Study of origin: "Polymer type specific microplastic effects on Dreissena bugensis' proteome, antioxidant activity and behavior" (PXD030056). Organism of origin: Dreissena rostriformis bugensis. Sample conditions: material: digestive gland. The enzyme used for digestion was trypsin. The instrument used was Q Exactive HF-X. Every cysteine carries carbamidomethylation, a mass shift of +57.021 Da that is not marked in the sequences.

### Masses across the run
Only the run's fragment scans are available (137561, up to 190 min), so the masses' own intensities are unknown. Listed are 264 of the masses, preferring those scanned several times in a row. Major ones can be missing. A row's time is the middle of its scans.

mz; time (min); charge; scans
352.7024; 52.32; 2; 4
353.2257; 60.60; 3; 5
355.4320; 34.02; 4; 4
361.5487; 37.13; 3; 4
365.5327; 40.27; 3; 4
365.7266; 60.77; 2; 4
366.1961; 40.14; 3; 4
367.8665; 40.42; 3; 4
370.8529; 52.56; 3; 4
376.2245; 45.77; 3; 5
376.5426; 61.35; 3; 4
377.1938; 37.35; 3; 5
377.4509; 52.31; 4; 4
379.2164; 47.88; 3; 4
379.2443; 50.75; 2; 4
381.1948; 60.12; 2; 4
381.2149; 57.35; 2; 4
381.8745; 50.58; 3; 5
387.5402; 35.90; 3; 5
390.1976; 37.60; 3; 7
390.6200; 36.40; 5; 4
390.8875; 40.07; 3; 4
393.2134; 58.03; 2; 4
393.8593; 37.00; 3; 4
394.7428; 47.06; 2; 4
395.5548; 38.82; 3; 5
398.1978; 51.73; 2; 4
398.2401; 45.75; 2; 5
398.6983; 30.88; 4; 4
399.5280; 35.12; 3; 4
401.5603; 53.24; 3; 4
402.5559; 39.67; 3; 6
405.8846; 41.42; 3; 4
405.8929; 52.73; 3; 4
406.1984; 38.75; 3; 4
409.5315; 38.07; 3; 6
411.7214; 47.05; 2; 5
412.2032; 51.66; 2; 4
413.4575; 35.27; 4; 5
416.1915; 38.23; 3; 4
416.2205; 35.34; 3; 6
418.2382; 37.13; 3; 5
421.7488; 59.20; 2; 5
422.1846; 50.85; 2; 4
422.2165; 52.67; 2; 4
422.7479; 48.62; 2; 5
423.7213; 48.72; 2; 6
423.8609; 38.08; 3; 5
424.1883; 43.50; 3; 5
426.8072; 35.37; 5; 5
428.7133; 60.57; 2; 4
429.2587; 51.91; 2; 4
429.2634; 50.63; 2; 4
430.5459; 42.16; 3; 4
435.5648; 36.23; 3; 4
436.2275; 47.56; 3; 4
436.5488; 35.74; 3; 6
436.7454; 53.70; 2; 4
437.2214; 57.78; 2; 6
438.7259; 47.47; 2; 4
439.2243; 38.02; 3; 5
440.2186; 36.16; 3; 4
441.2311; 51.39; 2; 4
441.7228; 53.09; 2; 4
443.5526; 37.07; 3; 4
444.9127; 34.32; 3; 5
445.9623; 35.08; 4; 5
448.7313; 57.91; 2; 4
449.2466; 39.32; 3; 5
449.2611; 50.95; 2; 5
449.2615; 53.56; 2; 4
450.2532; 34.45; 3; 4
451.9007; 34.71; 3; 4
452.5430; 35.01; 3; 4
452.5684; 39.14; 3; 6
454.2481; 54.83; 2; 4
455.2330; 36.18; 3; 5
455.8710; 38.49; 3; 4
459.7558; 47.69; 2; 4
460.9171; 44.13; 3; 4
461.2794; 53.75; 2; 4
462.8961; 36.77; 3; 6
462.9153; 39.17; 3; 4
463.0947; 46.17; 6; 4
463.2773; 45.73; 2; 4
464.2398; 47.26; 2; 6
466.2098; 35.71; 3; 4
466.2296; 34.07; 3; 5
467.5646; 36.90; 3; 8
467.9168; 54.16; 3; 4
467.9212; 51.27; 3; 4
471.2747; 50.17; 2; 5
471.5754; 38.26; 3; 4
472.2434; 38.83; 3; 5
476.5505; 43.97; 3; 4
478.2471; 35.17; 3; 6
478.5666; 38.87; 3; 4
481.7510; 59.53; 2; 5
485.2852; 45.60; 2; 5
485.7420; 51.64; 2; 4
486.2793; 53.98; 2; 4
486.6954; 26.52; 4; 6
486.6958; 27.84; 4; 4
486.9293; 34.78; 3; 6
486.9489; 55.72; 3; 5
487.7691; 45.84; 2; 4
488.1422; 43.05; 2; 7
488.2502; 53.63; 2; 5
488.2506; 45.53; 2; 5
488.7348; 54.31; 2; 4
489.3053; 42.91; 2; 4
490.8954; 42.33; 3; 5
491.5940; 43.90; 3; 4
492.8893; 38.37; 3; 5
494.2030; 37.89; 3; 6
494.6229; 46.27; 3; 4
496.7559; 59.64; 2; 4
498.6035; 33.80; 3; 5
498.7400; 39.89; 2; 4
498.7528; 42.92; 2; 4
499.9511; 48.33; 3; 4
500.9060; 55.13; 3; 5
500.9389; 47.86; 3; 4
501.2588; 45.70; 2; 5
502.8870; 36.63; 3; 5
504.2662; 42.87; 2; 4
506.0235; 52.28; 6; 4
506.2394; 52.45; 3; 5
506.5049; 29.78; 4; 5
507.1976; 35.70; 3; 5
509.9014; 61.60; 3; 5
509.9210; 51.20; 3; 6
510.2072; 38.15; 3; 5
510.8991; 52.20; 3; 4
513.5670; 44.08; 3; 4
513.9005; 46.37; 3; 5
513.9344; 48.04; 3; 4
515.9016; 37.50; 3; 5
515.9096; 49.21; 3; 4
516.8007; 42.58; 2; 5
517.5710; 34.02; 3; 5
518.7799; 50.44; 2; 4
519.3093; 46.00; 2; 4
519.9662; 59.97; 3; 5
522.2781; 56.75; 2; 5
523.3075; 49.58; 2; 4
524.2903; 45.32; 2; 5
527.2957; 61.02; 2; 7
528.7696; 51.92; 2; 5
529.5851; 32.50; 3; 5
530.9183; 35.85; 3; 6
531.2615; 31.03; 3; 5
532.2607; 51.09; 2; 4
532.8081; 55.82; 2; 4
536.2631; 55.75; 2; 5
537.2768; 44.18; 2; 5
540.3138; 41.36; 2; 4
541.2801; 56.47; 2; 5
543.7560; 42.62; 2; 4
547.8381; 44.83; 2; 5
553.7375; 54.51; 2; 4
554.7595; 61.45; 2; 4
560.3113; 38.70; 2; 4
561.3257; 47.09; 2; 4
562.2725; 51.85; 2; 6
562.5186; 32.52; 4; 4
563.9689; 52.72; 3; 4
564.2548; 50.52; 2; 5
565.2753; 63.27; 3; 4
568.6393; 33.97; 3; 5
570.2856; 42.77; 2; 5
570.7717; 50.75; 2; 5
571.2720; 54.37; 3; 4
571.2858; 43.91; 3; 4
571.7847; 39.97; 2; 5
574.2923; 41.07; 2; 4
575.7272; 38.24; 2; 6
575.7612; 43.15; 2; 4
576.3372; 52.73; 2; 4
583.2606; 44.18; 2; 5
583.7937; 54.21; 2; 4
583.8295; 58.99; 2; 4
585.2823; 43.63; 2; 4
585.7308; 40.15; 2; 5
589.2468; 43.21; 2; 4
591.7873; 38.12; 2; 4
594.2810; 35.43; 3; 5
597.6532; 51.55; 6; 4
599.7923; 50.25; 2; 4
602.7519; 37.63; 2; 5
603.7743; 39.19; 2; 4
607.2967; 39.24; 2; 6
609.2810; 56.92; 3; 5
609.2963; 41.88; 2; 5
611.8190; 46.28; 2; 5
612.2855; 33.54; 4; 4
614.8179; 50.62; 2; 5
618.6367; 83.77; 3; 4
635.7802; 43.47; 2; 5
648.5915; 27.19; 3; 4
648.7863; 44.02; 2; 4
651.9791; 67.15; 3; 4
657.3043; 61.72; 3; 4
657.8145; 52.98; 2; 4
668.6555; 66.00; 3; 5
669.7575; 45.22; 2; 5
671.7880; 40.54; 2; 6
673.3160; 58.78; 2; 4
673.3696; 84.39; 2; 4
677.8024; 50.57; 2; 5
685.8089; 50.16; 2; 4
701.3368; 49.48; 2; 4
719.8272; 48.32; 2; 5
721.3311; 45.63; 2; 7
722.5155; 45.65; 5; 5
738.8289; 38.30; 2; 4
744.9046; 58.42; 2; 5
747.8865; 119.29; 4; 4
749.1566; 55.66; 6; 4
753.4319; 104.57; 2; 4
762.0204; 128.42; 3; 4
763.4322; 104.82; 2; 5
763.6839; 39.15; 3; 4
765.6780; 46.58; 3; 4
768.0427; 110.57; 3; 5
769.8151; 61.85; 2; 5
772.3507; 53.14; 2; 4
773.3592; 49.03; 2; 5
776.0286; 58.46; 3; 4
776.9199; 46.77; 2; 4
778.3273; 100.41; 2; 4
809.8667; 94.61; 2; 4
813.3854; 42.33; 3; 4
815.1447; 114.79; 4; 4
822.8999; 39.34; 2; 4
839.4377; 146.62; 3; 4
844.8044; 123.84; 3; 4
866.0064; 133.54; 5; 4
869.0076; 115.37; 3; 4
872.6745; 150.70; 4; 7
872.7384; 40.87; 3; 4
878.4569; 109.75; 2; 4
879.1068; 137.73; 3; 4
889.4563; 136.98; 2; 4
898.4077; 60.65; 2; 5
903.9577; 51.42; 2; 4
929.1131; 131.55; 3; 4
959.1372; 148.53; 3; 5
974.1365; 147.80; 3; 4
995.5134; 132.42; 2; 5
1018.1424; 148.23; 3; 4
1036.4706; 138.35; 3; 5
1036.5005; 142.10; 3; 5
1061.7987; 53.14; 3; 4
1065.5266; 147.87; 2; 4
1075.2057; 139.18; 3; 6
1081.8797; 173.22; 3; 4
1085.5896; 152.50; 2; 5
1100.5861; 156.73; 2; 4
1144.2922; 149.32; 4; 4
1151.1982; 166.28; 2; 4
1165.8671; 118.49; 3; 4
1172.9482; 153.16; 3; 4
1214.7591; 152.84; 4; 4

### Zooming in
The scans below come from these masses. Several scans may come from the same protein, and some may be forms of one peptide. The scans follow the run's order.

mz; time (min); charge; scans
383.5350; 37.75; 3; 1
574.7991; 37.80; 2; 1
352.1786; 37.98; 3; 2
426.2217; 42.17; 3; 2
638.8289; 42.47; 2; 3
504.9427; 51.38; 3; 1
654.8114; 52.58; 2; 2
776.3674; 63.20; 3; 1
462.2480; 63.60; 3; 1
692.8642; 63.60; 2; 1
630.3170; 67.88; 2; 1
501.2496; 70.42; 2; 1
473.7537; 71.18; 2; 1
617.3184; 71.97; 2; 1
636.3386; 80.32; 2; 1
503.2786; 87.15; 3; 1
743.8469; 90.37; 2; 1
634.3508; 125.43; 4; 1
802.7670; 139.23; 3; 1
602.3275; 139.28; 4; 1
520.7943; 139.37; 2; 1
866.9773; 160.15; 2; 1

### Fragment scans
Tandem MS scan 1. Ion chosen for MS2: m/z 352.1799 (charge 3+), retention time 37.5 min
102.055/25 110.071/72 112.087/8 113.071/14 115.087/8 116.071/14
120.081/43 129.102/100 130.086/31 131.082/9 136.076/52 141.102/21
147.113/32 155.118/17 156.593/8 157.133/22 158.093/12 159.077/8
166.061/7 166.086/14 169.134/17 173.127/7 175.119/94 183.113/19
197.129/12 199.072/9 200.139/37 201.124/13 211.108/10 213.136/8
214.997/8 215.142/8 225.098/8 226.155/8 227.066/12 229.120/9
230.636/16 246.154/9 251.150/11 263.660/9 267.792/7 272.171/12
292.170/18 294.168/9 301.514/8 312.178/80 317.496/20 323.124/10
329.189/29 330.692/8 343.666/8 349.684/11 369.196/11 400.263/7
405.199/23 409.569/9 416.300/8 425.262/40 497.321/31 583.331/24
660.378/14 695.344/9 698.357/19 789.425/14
Candidate: NLEDGTIHR - 99%
Identified fragments: 102.055 [imm E] | 110.071 [imm H] | 112.087 [imm R-NH3] | 156.593 [y2 2+] | 158.093 [y1-NH3] | 175.119 [y1] | 200.139 [a2] | 211.108 [b2-NH3] | 213.136 [y3 2+] | 263.660 [y4 2+] | 292.170 [y5 2+] | 294.168 [y2-H2O] | 312.178 [y2] | 349.684 [y6 2+] | 405.199 [y7-H2O 2+] | 425.262 [y3] | 583.331 [y5] | 698.357 [y6]

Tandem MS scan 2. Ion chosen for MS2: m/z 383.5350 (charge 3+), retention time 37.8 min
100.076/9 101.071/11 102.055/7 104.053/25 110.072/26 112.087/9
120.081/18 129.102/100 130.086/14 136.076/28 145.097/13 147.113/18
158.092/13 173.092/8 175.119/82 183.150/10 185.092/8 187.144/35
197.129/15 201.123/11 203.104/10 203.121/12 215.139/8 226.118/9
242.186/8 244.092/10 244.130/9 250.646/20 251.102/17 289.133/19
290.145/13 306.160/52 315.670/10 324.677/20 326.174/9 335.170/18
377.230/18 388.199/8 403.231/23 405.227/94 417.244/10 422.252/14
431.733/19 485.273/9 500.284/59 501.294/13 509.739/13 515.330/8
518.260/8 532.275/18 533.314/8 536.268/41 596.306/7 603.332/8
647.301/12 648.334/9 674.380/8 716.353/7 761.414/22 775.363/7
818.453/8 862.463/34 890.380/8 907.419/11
Candidate: LKDQQMVMR - 99%
Identified fragments: 101.071 [imm Q] | 104.053 [imm M] | 112.087 [imm R-NH3] | 158.092 [y1-NH3] | 175.119 [y1] | 203.121 [y3 2+] | 242.186 [b2] | 289.133 [y2-NH3] | 306.160 [y2] | 388.199 [y3-NH3] | 405.227 [y3] | 485.273 [b4] | 509.739 [y8-NH3 2+] | 518.260 [y8 2+] | 536.268 [y4] | 596.306 [b5-NH3] | 647.301 [y5-NH3] | 775.363 [y6-NH3] | 890.380 [y7-NH3] | 907.419 [y7]

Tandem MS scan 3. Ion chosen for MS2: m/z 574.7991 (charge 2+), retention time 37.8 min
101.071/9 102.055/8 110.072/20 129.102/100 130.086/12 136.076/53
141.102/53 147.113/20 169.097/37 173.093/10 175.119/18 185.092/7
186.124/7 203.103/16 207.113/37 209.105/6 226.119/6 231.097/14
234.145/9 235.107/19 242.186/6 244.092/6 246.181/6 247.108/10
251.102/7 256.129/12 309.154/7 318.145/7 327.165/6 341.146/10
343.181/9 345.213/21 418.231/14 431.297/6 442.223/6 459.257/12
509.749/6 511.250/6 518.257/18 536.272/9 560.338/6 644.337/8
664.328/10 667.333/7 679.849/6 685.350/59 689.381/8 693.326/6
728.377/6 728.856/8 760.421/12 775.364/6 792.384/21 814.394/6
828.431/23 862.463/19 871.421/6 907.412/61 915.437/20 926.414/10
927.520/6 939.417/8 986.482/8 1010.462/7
The same neutral mass as scan 2, in a different charge state and at about the same time. The peaks in common include scan 2's b2, y1, y4, y7 and y8 2+.
Candidate: LKDQQMVMR - 99%
Identified fragments: 101.071 [imm Q] | 175.119 [y1] | 242.186 [b2] | 509.749 [y8-NH3 2+] | 518.257 [y8 2+] | 536.272 [y4] | 664.328 [y5] | 775.364 [y6-NH3] | 792.384 [y6] | 907.412 [y7]

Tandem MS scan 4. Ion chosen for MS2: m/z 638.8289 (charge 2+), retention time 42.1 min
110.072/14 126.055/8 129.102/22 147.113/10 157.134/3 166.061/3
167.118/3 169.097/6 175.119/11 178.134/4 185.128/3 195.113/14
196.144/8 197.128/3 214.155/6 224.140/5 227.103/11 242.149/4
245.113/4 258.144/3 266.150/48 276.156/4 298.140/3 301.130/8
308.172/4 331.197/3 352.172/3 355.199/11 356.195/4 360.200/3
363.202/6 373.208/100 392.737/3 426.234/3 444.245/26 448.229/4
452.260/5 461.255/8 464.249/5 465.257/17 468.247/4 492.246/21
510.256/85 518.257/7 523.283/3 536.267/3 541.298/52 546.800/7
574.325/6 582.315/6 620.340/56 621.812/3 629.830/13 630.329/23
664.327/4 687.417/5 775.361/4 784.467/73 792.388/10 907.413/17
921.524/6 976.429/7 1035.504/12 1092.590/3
Against scan 3, the neutral mass is about 128.06 Da heavier. Shared peaks include scan 3's y1, y4, y5, y6, y7 and y8 2+.
Candidate: QLKDQQMVMR - 90%
Identified fragments: 175.119 [y1] | 214.155 [a2] | 224.140 [b2-H2O] | 242.149 [b2] | 468.247 [b4-NH3] | 518.257 [y8 2+] | 536.267 [y4] | 664.327 [y5] | 775.361 [y6-NH3] | 792.388 [y6] | 907.413 [y7] | 1035.504 [y8]

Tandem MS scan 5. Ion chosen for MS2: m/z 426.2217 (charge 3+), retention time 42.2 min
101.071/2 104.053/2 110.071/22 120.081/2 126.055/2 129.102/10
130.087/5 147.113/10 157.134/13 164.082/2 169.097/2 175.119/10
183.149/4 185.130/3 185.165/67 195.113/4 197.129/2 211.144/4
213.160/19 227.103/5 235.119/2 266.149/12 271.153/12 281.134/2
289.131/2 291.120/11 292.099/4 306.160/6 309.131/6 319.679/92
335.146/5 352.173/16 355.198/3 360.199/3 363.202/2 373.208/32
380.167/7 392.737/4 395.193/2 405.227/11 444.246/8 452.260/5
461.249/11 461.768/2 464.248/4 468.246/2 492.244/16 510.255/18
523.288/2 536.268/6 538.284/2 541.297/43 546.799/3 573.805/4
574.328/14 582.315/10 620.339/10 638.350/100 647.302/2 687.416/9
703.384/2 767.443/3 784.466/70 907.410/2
Same neutral mass as scan 4, at another charge and at about the same time. The peaks in common include scan 4's y1, y4 and y7.
Candidate: QLKDQQMVMR - 90%
Identified fragments: 101.071 [a1] | 104.053 [imm M] | 175.119 [y1] | 289.131 [y2-NH3] | 306.160 [y2] | 405.227 [y3] | 468.246 [b4-NH3] | 536.268 [y4] | 647.302 [y5-NH3] | 907.410 [y7]

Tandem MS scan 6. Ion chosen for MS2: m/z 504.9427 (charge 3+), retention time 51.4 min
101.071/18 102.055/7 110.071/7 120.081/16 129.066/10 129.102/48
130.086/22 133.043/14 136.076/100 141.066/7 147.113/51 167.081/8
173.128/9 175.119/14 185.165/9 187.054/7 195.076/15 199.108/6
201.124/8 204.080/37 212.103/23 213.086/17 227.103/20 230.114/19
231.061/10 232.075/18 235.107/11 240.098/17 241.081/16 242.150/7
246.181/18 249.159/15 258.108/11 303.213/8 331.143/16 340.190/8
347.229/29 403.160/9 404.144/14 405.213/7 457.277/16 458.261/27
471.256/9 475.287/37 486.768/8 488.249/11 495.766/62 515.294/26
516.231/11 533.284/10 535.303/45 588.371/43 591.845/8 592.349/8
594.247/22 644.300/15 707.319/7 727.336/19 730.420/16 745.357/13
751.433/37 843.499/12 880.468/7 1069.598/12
Candidate: CAVLPEISKPDRK - 99%
Identified fragments: 102.055 [imm E] | 129.102 [y1-H2O] | 130.086 [y1-NH3] | 133.043 [a1] | 147.113 [y1] | 204.080 [a2] | 232.075 [b2] | 303.213 [y2] | 331.143 [b3] | 458.261 [int. EISK] | 515.294 [y4] | 535.303 [y9 2+] | 591.845 [y10 2+] | 592.349 [y10 2+ isotope] | 730.420 [y6] | 843.499 [y7] | 1069.598 [y9]

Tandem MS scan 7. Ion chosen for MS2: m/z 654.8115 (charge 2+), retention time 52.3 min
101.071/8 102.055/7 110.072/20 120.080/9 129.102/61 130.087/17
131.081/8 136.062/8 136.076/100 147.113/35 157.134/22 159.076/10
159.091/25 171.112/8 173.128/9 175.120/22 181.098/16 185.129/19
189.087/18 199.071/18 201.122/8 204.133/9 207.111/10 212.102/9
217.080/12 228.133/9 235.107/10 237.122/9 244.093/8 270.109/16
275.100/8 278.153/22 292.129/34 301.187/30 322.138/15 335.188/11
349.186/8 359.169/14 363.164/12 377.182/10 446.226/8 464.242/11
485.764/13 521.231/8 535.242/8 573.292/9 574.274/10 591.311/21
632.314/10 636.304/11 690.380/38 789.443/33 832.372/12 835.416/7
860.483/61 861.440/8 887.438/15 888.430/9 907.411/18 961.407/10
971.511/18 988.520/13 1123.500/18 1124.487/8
Candidate: DTAWNEKYPGK - 85%
Identified fragments: 102.055 [imm E] | 129.102 [y1-H2O] | 130.087 [y1-NH3] | 136.076 [imm Y] | 147.113 [y1] | 159.091 [imm W] | 189.087 [a2] | 199.071 [b2-H2O] | 204.133 [y2] | 217.080 [b2] | 270.109 [b3-H2O] | 301.187 [y3] | 359.169 [int. TAW] | 464.242 [y4] | 835.416 [y7]

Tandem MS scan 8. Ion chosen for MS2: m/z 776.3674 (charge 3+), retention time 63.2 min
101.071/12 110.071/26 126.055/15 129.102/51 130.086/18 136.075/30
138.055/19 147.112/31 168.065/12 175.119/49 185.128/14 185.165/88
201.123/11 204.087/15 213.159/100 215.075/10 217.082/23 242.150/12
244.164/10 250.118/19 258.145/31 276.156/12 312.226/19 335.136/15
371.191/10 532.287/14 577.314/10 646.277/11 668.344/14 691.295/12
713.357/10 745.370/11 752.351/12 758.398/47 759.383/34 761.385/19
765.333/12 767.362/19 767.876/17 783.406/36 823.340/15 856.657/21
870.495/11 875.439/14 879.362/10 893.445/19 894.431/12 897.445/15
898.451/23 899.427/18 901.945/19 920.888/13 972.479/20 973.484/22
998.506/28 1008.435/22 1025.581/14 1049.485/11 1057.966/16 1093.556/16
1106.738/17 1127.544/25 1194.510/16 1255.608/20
Candidate: VLVLEQHDQAGGCCHTFVEK - 90%
Identified fragments: 101.071 [imm Q] | 110.071 [imm H] | 129.102 [y1-H2O] | 130.086 [y1-NH3] | 147.112 [y1] | 185.165 [a2] | 213.159 [b2] | 258.145 [y2-H2O] | 276.156 [y2] | 312.226 [b3] | 371.191 [int. LEQ] | 823.340 [y14 2+] | 1008.435 [y17 2+] | 1057.966 [y18 2+] | 1194.510 [y10]

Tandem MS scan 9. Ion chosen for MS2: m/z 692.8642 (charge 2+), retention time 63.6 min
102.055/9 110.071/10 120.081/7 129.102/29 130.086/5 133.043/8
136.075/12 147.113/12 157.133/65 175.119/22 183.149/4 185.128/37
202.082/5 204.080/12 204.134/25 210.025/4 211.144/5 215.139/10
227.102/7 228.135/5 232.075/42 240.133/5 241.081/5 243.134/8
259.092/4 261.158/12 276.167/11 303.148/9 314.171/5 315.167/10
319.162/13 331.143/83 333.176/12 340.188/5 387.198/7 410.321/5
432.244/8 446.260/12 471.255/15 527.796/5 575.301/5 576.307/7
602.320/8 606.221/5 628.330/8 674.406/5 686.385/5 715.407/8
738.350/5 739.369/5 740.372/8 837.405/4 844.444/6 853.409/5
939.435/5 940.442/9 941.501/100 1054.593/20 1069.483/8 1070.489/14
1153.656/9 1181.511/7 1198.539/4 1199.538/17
Relative to scan 6, this peptide measures about 128.09 Da lighter. Shared peaks include that scan's b2 and b3. Shifted by that mass: scan 6's y2 to 175.119 (y1 here), y4 to 387.198 (y3 here), y6 to 602.320 (y5 here), y7 to 715.407 (y6 here), y9 to 941.501 (y8 here).
Candidate: CAVLPEISKPDR - 99%
Identified fragments: 102.055 [imm E] | 133.043 [a1] | 175.119 [y1] | 183.149 [int. LP-CO] | 204.080 [a2] | 211.144 [int. LP] | 215.139 [int. EI-CO] | 227.102 [int. PE] | 232.075 [b2] | 243.134 [int. EI] | 303.148 [a3] | 331.143 [b3] | 340.188 [int. LPE] | 387.198 [y3] | 471.255 [y8 2+] | 527.796 [y9 2+] | 602.320 [y5] | 715.407 [y6] | 844.444 [y7] | 941.501 [y8] | 1054.593 [y9] | 1153.656 [y10]

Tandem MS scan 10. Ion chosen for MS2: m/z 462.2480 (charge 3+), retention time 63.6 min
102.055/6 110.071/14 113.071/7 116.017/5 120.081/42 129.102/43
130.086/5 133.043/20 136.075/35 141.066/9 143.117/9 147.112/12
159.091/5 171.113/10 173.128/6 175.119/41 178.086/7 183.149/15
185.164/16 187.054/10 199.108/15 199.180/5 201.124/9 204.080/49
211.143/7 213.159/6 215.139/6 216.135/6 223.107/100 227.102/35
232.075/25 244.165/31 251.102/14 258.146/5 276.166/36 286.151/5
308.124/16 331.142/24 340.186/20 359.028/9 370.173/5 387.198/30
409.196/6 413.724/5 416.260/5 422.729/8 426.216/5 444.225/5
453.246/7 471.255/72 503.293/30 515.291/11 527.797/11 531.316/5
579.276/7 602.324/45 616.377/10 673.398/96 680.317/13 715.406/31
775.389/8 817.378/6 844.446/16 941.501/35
Same neutral mass as scan 9, in a different charge state and at about the same time. Recurring here: that scan's y1, y3, y5, y6, y7, y8, y8 2+ and y9 2+.
Candidate: CAVLPEISKPDR - 99%
Identified fragments: 102.055 [imm E] | 133.043 [a1] | 175.119 [y1] | 204.080 [a2] | 232.075 [b2] | 258.146 [y4 2+] | 331.142 [b3] | 340.186 [int. LPE] | 370.173 [y3-NH3] | 387.198 [y3] | 413.724 [y7-H2O 2+] | 422.729 [y7 2+] | 426.216 [b4-H2O] | 444.225 [b4] | 471.255 [y8 2+] | 515.291 [y4] | 527.797 [y9 2+] | 602.324 [y5] | 715.406 [y6] | 844.446 [y7] | 941.501 [y8]

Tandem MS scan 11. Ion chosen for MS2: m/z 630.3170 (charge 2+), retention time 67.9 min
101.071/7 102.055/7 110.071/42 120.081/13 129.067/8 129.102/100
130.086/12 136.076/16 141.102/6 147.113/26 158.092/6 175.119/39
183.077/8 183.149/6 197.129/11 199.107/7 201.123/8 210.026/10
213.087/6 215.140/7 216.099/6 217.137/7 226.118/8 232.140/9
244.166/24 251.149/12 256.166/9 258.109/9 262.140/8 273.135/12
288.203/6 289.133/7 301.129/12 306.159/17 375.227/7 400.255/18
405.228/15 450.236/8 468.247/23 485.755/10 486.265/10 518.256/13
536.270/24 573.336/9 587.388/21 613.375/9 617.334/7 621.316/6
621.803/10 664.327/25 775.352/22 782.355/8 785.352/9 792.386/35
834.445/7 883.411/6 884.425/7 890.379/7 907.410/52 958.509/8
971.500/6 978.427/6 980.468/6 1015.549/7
Compared with scan 4, this peptide measures about 17.02 Da lighter. Shared peaks include scan 4's y1, y4, y5, y6, y7 and y8 2+.
Candidate: [-17.0265]-QLKDQQMVMR - 99%
Identified fragments: 101.071 [imm Q] | 158.092 [y1-NH3] | 175.119 [y1] | 197.129 [a2] | 289.133 [y2-NH3] | 306.159 [y2] | 405.228 [y3] | 450.236 [b4-H2O] | 468.247 [b4] | 518.256 [y8 2+] | 536.270 [y4] | 621.316 [precursor-H2O 2+] | 621.803 [precursor-NH3 2+] | 664.327 [y5] | 775.352 [y6-NH3] | 792.386 [y6] | 890.379 [y7-NH3] | 907.410 [y7]

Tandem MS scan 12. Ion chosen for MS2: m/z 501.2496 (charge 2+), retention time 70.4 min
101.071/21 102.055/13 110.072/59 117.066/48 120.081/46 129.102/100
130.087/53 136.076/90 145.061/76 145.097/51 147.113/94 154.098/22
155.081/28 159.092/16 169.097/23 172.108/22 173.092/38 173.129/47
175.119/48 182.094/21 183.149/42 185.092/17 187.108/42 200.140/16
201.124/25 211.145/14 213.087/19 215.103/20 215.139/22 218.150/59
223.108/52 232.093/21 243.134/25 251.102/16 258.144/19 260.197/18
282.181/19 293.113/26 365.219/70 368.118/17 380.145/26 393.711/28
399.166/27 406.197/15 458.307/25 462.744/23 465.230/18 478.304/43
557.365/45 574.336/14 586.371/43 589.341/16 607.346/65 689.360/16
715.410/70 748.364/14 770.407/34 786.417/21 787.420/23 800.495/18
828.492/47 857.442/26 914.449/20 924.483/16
Candidate: SGSYEIFAK - 99%
Identified fragments: 102.055 [imm E] | 117.066 [a2] | 120.081 [imm F] | 129.102 [y1-H2O] | 130.087 [y1-NH3] | 136.076 [imm Y] | 145.061 [b2] | 147.113 [y1] | 200.140 [y2-H2O] | 201.124 [y2-NH3] | 218.150 [y2] | 232.093 [b3] | 365.219 [y3] | 380.145 [int. SYE] | 406.197 [int. YEI] | 478.304 [y4] | 589.341 [y5-H2O] | 607.346 [y5] | 770.407 [y6] | 857.442 [y7]

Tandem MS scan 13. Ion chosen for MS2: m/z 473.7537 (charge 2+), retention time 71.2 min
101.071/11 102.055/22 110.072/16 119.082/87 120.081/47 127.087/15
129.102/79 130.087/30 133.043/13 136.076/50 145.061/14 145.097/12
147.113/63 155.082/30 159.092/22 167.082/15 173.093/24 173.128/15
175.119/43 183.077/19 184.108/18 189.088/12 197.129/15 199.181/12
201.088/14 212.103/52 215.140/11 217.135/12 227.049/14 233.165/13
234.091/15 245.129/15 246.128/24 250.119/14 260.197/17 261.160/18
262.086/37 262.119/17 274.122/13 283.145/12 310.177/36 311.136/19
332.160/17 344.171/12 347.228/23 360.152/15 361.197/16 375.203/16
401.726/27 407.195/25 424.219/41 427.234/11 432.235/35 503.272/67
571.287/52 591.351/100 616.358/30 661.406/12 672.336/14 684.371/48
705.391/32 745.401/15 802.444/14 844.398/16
Candidate: SGPNPFSIK - 99%
Identified fragments: 120.081 [imm F] | 129.102 [y1-H2O] | 130.087 [y1-NH3] | 145.061 [b2] | 147.113 [y1] | 260.197 [y2] | 332.160 [int. PFS] | 347.228 [y3] | 401.726 [y7 2+] | 591.351 [y5] | 705.391 [y6] | 802.444 [y7]
Likely interfering peptide: TCLFNYK [z=2] - 262.086 [b2] | 310.177 [y2] | 424.219 [y3] | 571.287 [y4] | 684.371 [y5] | 844.398 [y6]

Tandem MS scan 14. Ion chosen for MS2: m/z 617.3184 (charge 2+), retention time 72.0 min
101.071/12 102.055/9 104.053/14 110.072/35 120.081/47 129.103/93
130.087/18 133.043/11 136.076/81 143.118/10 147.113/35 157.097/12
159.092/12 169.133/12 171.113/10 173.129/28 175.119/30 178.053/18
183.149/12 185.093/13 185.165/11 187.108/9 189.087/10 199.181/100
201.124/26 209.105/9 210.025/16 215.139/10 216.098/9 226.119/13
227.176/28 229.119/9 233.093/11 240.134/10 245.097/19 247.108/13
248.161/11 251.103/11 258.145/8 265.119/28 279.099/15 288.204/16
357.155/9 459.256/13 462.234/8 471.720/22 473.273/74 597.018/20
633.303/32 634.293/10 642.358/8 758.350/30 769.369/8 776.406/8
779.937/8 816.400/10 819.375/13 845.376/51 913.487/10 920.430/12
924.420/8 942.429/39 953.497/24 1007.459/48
Candidate: LISTWCPQTK - 99%
Identified fragments: 101.071 [imm Q] | 129.103 [y1-H2O] | 130.087 [y1-NH3] | 133.043 [imm C(cam)] | 147.113 [y1] | 159.092 [imm W] | 199.181 [a2] | 227.176 [b2] | 248.161 [y2] | 473.273 [y4] | 633.303 [y5] | 819.375 [y6] | 920.430 [y7] | 1007.459 [y8]

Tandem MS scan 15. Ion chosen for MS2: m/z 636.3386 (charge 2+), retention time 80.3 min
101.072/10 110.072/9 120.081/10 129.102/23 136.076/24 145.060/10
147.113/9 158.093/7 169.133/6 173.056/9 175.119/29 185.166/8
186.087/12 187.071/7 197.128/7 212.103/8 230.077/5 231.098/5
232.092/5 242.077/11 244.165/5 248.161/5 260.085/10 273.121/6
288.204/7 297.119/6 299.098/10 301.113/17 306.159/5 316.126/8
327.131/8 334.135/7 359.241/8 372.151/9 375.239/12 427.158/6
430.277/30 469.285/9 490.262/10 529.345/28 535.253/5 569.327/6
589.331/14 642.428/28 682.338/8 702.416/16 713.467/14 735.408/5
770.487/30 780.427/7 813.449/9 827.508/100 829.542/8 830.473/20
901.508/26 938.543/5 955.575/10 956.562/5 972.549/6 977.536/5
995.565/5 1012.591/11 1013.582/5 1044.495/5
Candidate: DGSGQGGALVAAIR - 99%
Identified fragments: 101.072 [imm Q] | 145.060 [a2] | 158.093 [y1-NH3] | 173.056 [b2] | 175.119 [y1] | 186.087 [int. GQ] | 232.092 [a3] | 242.077 [b3-H2O] | 260.085 [b3] | 273.121 [int. SGQ] | 288.204 [y2] | 299.098 [b4-H2O] | 359.241 [y3] | 427.158 [b5-H2O] | 430.277 [y4] | 529.345 [y5] | 642.428 [y6] | 713.467 [y7] | 770.487 [y8] | 827.508 [y9] | 938.543 [y10-NH3] | 955.575 [y10] | 995.565 [y11-NH3] | 1012.591 [y11]

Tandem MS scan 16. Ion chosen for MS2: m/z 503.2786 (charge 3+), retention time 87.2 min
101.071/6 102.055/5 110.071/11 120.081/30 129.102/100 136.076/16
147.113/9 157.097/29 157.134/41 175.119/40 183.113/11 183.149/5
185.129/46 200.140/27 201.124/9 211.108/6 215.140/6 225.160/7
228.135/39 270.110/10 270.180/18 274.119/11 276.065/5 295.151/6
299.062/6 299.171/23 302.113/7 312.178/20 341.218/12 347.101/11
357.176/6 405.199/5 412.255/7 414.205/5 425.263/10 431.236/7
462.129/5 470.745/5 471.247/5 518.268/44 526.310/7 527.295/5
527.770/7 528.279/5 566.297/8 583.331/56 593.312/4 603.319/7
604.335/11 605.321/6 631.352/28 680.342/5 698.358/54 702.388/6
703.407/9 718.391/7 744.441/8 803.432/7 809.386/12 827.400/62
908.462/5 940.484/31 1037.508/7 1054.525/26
Against scan 1, this peptide measures about 453.30 Da heavier. Recurring here: that scan's y1, y2, y3, y5 and y6.
Candidate: GVIALNLEDGTIHR - 99%
Identified fragments: 102.055 [imm E] | 110.071 [imm H] | 129.102 [a2] | 157.097 [b2] | 157.134 [int. IA-CO] | 175.119 [y1] | 185.129 [int. IA] | 200.140 [int. LN-CO] | 215.140 [int. TI] | 228.135 [int. LN] | 270.180 [b3] | 295.151 [y2-NH3] | 299.171 [int. ALN] | 312.178 [y2] | 341.218 [b4] | 357.176 [int. NLE] | 405.199 [y7-H2O 2+] | 412.255 [int. IALN] | 414.205 [y7 2+] | 425.263 [y3] | 470.745 [y8 2+] | 471.247 [y8 2+ isotope] | 526.310 [y4] | 527.770 [y9 2+] | 583.331 [y5] | 680.342 [y6-H2O] | 698.358 [y6] | 809.386 [y7-H2O] | 827.400 [y7] | 940.484 [y8] | 1037.508 [y9-NH3] | 1054.525 [y9]

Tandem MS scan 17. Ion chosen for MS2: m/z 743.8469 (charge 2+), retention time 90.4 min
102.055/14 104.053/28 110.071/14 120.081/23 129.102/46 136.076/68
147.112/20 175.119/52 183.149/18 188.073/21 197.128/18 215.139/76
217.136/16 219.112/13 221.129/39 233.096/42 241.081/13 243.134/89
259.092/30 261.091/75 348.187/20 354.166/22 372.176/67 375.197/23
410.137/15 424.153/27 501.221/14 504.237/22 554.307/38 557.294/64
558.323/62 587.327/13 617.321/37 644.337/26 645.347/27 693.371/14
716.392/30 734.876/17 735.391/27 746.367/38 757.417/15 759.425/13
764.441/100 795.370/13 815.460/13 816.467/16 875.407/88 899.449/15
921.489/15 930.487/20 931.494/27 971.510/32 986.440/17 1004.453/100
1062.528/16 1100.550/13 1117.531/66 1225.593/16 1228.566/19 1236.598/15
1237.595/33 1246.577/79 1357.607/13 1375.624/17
Candidate: MEYMDVGTPLSNK via the M+2 peak - 99%
Identified fragments: 102.055 [imm E] | 104.053 [imm M] | 129.102 [y1-H2O] | 136.076 [imm Y] | 147.112 [y1] | 233.096 [a2] | 261.091 [b2] | 348.187 [y3] | 424.153 [b3] | 558.323 [y5] | 716.392 [y7] | 815.460 [y8] | 816.467 [y8 isotope] | 930.487 [y9] | 931.494 [y9 isotope]

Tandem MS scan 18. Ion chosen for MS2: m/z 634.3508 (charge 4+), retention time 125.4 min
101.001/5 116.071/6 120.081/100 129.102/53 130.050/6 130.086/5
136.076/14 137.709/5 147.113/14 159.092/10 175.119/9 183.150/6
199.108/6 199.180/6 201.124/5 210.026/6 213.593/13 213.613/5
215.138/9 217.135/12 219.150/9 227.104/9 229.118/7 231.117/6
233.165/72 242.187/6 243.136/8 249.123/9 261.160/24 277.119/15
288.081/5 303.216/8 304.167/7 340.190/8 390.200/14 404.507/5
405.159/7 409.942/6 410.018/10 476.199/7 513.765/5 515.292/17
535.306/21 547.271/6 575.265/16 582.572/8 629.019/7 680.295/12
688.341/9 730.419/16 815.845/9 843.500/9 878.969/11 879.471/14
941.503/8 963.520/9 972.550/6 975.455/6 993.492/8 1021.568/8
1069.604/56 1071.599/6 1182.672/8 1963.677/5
Compared with scan 6, this peptide measures about 1021.57 Da heavier. Recurring here: scan 6's y1, y2, y4, y6, y7, y9 and y9 2+.
Candidate: FLEFIKPFCAVLPEISKPDRK - 99%
Identified fragments: 120.081 [imm F] | 129.102 [y1-H2O] | 130.086 [y1-NH3] | 147.113 [y1] | 199.108 [int. PE-CO] | 201.124 [int. IS] | 215.138 [y5 3+] | 227.104 [int. PE] | 233.165 [a2] | 242.187 [int. IK] | 243.136 [int. LE] | 249.123 [int. EF-CO] | 261.160 [b2] | 277.119 [int. EF] | 303.216 [y2] | 340.190 [int. LPE] | 390.200 [b3] | 405.159 [int. PFC] | 476.199 [int. PFCA] | 515.292 [y4] | 535.306 [y9 2+] | 575.265 [int. PFCAV] | 629.019 [y16 3+] | 730.419 [y6] | 843.500 [y7] | 878.969 [y15 2+] | 879.471 [y15 2+ isotope] | 972.550 [y8] | 1069.604 [y9] | 1182.672 [y10]

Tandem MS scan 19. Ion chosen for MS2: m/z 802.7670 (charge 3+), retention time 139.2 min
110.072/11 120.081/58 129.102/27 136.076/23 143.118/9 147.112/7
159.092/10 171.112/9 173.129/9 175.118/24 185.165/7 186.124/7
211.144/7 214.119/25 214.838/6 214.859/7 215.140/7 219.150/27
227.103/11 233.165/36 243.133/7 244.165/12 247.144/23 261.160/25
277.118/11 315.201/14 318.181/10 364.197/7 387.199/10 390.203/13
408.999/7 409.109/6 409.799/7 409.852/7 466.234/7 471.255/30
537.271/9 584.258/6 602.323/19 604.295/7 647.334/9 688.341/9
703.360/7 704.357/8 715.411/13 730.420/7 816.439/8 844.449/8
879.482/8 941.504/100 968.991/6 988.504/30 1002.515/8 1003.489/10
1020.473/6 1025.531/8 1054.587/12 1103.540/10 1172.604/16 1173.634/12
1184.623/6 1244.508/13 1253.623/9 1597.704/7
Compared with scan 18, this peptide measures about 128.09 Da lighter. Recurring here: that scan's b2 and b3. Shifted by that mass: that scan's y2 to 175.118 (y1 here), y4 to 387.199 (y3 here), y6 to 602.323 (y5 here), y7 to 715.411 (y6 here), y8 to 844.449 (y7 here).
Candidate: FLEFIKPFCAVLPEISKPDR - 99%
Identified fragments: 120.081 [imm F] | 143.118 [int. AV-CO] | 171.112 [int. AV] | 175.118 [y1] | 211.144 [int. LP] | 215.140 [int. LE-CO] | 227.103 [int. PE] | 233.165 [a2] | 243.133 [int. LE] | 261.160 [b2] | 277.118 [int. EF] | 387.199 [y3] | 390.203 [b3] | 471.255 [y8 2+] | 537.271 [b4] | 602.323 [y5] | 715.411 [y6] | 844.449 [y7] | 941.504 [y8] | 1054.587 [y9] | 1253.623 [b10]

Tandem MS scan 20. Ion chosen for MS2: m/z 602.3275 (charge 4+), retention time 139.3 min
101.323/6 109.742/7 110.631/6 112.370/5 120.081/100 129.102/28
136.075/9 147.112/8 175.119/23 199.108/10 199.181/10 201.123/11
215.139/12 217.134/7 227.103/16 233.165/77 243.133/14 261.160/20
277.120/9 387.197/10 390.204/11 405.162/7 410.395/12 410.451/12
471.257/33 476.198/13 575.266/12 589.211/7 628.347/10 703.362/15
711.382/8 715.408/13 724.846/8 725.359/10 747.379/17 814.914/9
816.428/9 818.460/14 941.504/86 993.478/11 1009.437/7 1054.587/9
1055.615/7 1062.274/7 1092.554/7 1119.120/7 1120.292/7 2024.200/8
The same neutral mass as scan 19, in a different charge state and at about the same time. Recurring here: scan 19's b2, b3, y1, y3, y6, y8, y8 2+ and y9.
Candidate: FLEFIKPFCAVLPEISKPDR - 90%
Identified fragments: 120.081 [imm F] | 175.119 [y1] | 199.108 [int. PE-CO] | 201.123 [int. IS] | 215.139 [int. LE-CO] | 227.103 [int. PE] | 233.165 [a2] | 243.133 [int. LE] | 261.160 [b2] | 277.120 [int. EF] | 387.197 [y3] | 390.204 [b3] | 405.162 [int. PFC] | 471.257 [y8 2+] | 476.198 [int. PFCA] | 575.266 [int. PFCAV] | 715.408 [y6] | 814.914 [y14 2+] | 941.504 [y8] | 1054.587 [y9]

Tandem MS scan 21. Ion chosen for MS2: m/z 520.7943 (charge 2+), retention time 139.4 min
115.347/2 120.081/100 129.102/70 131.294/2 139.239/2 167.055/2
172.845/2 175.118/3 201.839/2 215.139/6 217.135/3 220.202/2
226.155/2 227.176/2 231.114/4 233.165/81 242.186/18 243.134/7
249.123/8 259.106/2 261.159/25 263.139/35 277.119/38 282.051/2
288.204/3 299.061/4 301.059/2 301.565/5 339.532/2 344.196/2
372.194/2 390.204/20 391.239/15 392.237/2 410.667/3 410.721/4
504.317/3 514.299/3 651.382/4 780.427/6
Candidate: FLEFIKPF - 98%
Identified fragments: 120.081 [imm F] | 215.139 [int. LE-CO] | 226.155 [int. KP] | 233.165 [a2] | 242.186 [int. IK] | 243.134 [int. LE] | 249.123 [int. EF-CO] | 259.106 [int. EF-H2O] | 261.159 [b2] | 263.139 [y2] | 277.119 [int. EF] | 372.194 [b3-H2O] | 390.204 [b3] | 504.317 [y4] | 651.382 [y5] | 780.427 [y6]

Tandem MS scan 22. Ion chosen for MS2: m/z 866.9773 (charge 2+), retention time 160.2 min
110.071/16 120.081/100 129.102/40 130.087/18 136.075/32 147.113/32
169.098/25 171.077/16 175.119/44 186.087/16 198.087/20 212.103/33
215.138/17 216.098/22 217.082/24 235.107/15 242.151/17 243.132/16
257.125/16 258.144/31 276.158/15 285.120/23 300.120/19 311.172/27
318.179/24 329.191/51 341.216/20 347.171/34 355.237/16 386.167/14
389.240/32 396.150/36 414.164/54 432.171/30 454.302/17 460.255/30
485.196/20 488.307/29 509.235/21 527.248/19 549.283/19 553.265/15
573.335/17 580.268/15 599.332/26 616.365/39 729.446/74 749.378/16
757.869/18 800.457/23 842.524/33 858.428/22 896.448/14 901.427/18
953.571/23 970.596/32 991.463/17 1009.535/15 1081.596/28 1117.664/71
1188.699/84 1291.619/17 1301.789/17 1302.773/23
Candidate: GGTSEIAFQIIQVIEK - 99%
Identified fragments: 120.081 [imm F] | 129.102 [y1-H2O] | 130.087 [y1-NH3] | 147.113 [y1] | 198.087 [b3-H2O] | 215.138 [int. EI-CO] | 216.098 [b3] | 217.082 [int. SE] | 242.151 [int. QI] | 243.132 [int. EI] | 258.144 [y2-H2O] | 276.158 [y2] | 285.120 [b4-H2O] | 341.216 [int. IQV] | 347.171 [int. AFQ] | 355.237 [int. QII] | 389.240 [y3] | 414.164 [b5-H2O] | 432.171 [b5] | 454.302 [int. IIQV] | 460.255 [int. IAFQ] | 488.307 [y4] | 527.248 [b6-H2O] | 599.332 [y5-NH3] | 616.365 [y5] | 729.446 [y6] | 842.524 [y7] | 953.571 [y8-NH3] | 970.596 [y8] | 1117.664 [y9] | 1188.699 [y10] | 1301.789 [y11]

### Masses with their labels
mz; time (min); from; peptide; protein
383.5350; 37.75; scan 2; LKDQQMVMR; Translocon Sec61/SecY plug domain-containing protein (A0A9D4RBL5)
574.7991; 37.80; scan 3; LKDQQMVMR; Translocon Sec61/SecY plug domain-containing protein (A0A9D4RBL5)
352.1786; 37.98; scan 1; NLEDGTIHR; FAD-dependent oxidoreductase 2 FAD-binding domain-containing protein (A0A9D4NIK6)
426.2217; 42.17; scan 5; QLKDQQMVMR; Translocon Sec61/SecY plug domain-containing protein (A0A9D4RBL5)
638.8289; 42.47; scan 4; QLKDQQMVMR; Translocon Sec61/SecY plug domain-containing protein (A0A9D4RBL5)
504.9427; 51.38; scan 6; CAVLPEISKPDRK; Translocon Sec61/SecY plug domain-containing protein (A0A9D4RBL5)
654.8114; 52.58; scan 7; DTAWNEKYPGK; All-trans-retinol 13,14-reductase (A0A9D4MVQ0)
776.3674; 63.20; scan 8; VLVLEQHDQAGGCCHTFVEK; All-trans-retinol 13,14-reductase (A0A9D4MVQ0)
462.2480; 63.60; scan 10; CAVLPEISKPDR; Translocon Sec61/SecY plug domain-containing protein (A0A9D4RBL5)
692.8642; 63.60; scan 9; CAVLPEISKPDR; Translocon Sec61/SecY plug domain-containing protein (A0A9D4RBL5)
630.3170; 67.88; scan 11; [-17.0265]-QLKDQQMVMR; Translocon Sec61/SecY plug domain-containing protein (A0A9D4RBL5)
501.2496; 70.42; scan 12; SGSYEIFAK; All-trans-retinol 13,14-reductase (A0A9D4MVQ0)
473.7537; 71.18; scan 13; SGPNPFSIK; All-trans-retinol 13,14-reductase (A0A9D4MVQ0)
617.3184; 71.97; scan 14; LISTWCPQTK; Phosphotransferase (A0A9D4HPI5)
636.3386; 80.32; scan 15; DGSGQGGALVAAIR; Phosphotransferase (A0A9D4HPI5)
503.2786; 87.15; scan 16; GVIALNLEDGTIHR; FAD-dependent oxidoreductase 2 FAD-binding domain-containing protein (A0A9D4NIK6)
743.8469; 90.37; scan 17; MEYMDVGTPLSNK via the M+2 peak; All-trans-retinol 13,14-reductase (A0A9D4MVQ0)
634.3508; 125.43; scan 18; FLEFIKPFCAVLPEISKPDRK; Translocon Sec61/SecY plug domain-containing protein (A0A9D4RBL5)
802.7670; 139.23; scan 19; FLEFIKPFCAVLPEISKPDR; Translocon Sec61/SecY plug domain-containing protein (A0A9D4RBL5)
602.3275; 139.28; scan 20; FLEFIKPFCAVLPEISKPDR; Translocon Sec61/SecY plug domain-containing protein (A0A9D4RBL5)
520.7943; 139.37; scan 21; FLEFIKPF; Translocon Sec61/SecY plug domain-containing protein (A0A9D4RBL5)
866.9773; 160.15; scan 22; GGTSEIAFQIIQVIEK; All-trans-retinol 13,14-reductase (A0A9D4MVQ0)

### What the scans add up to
- Scans 1 and 16: 2 peptides of FAD-dependent oxidoreductase 2 FAD-binding domain-containing protein (DPMN_021445, A0A9D4NIK6, Dreissena polymorpha). These scans cover residues 40-53 of its 64 residues.
- Scans 2, 3, 4, 5, 6, 9, 10, 11, 18, 19, 20 and 21: 7 peptides of Translocon Sec61/SecY plug domain-containing protein (DPMN_023268, A0A9D4RBL5, Dreissena polymorpha). These scans cover residues 5-25 and 393-402 of its 476 residues.
- Scans 7, 8, 12, 13, 17 and 22: 6 peptides of All-trans-retinol 13,14-reductase (DPMN_007008, A0A9D4MVQ0, Dreissena polymorpha). These scans cover residues 7-15, 72-91, 150-158, 275-290, 430-440 and 622-634 of its 697 residues.
- Scans 14 and 15: 2 peptides of Phosphotransferase (DPMN_052032, A0A9D4HPI5, Dreissena polymorpha). These scans cover residues 433-442 and 450-463 of its 469 residues.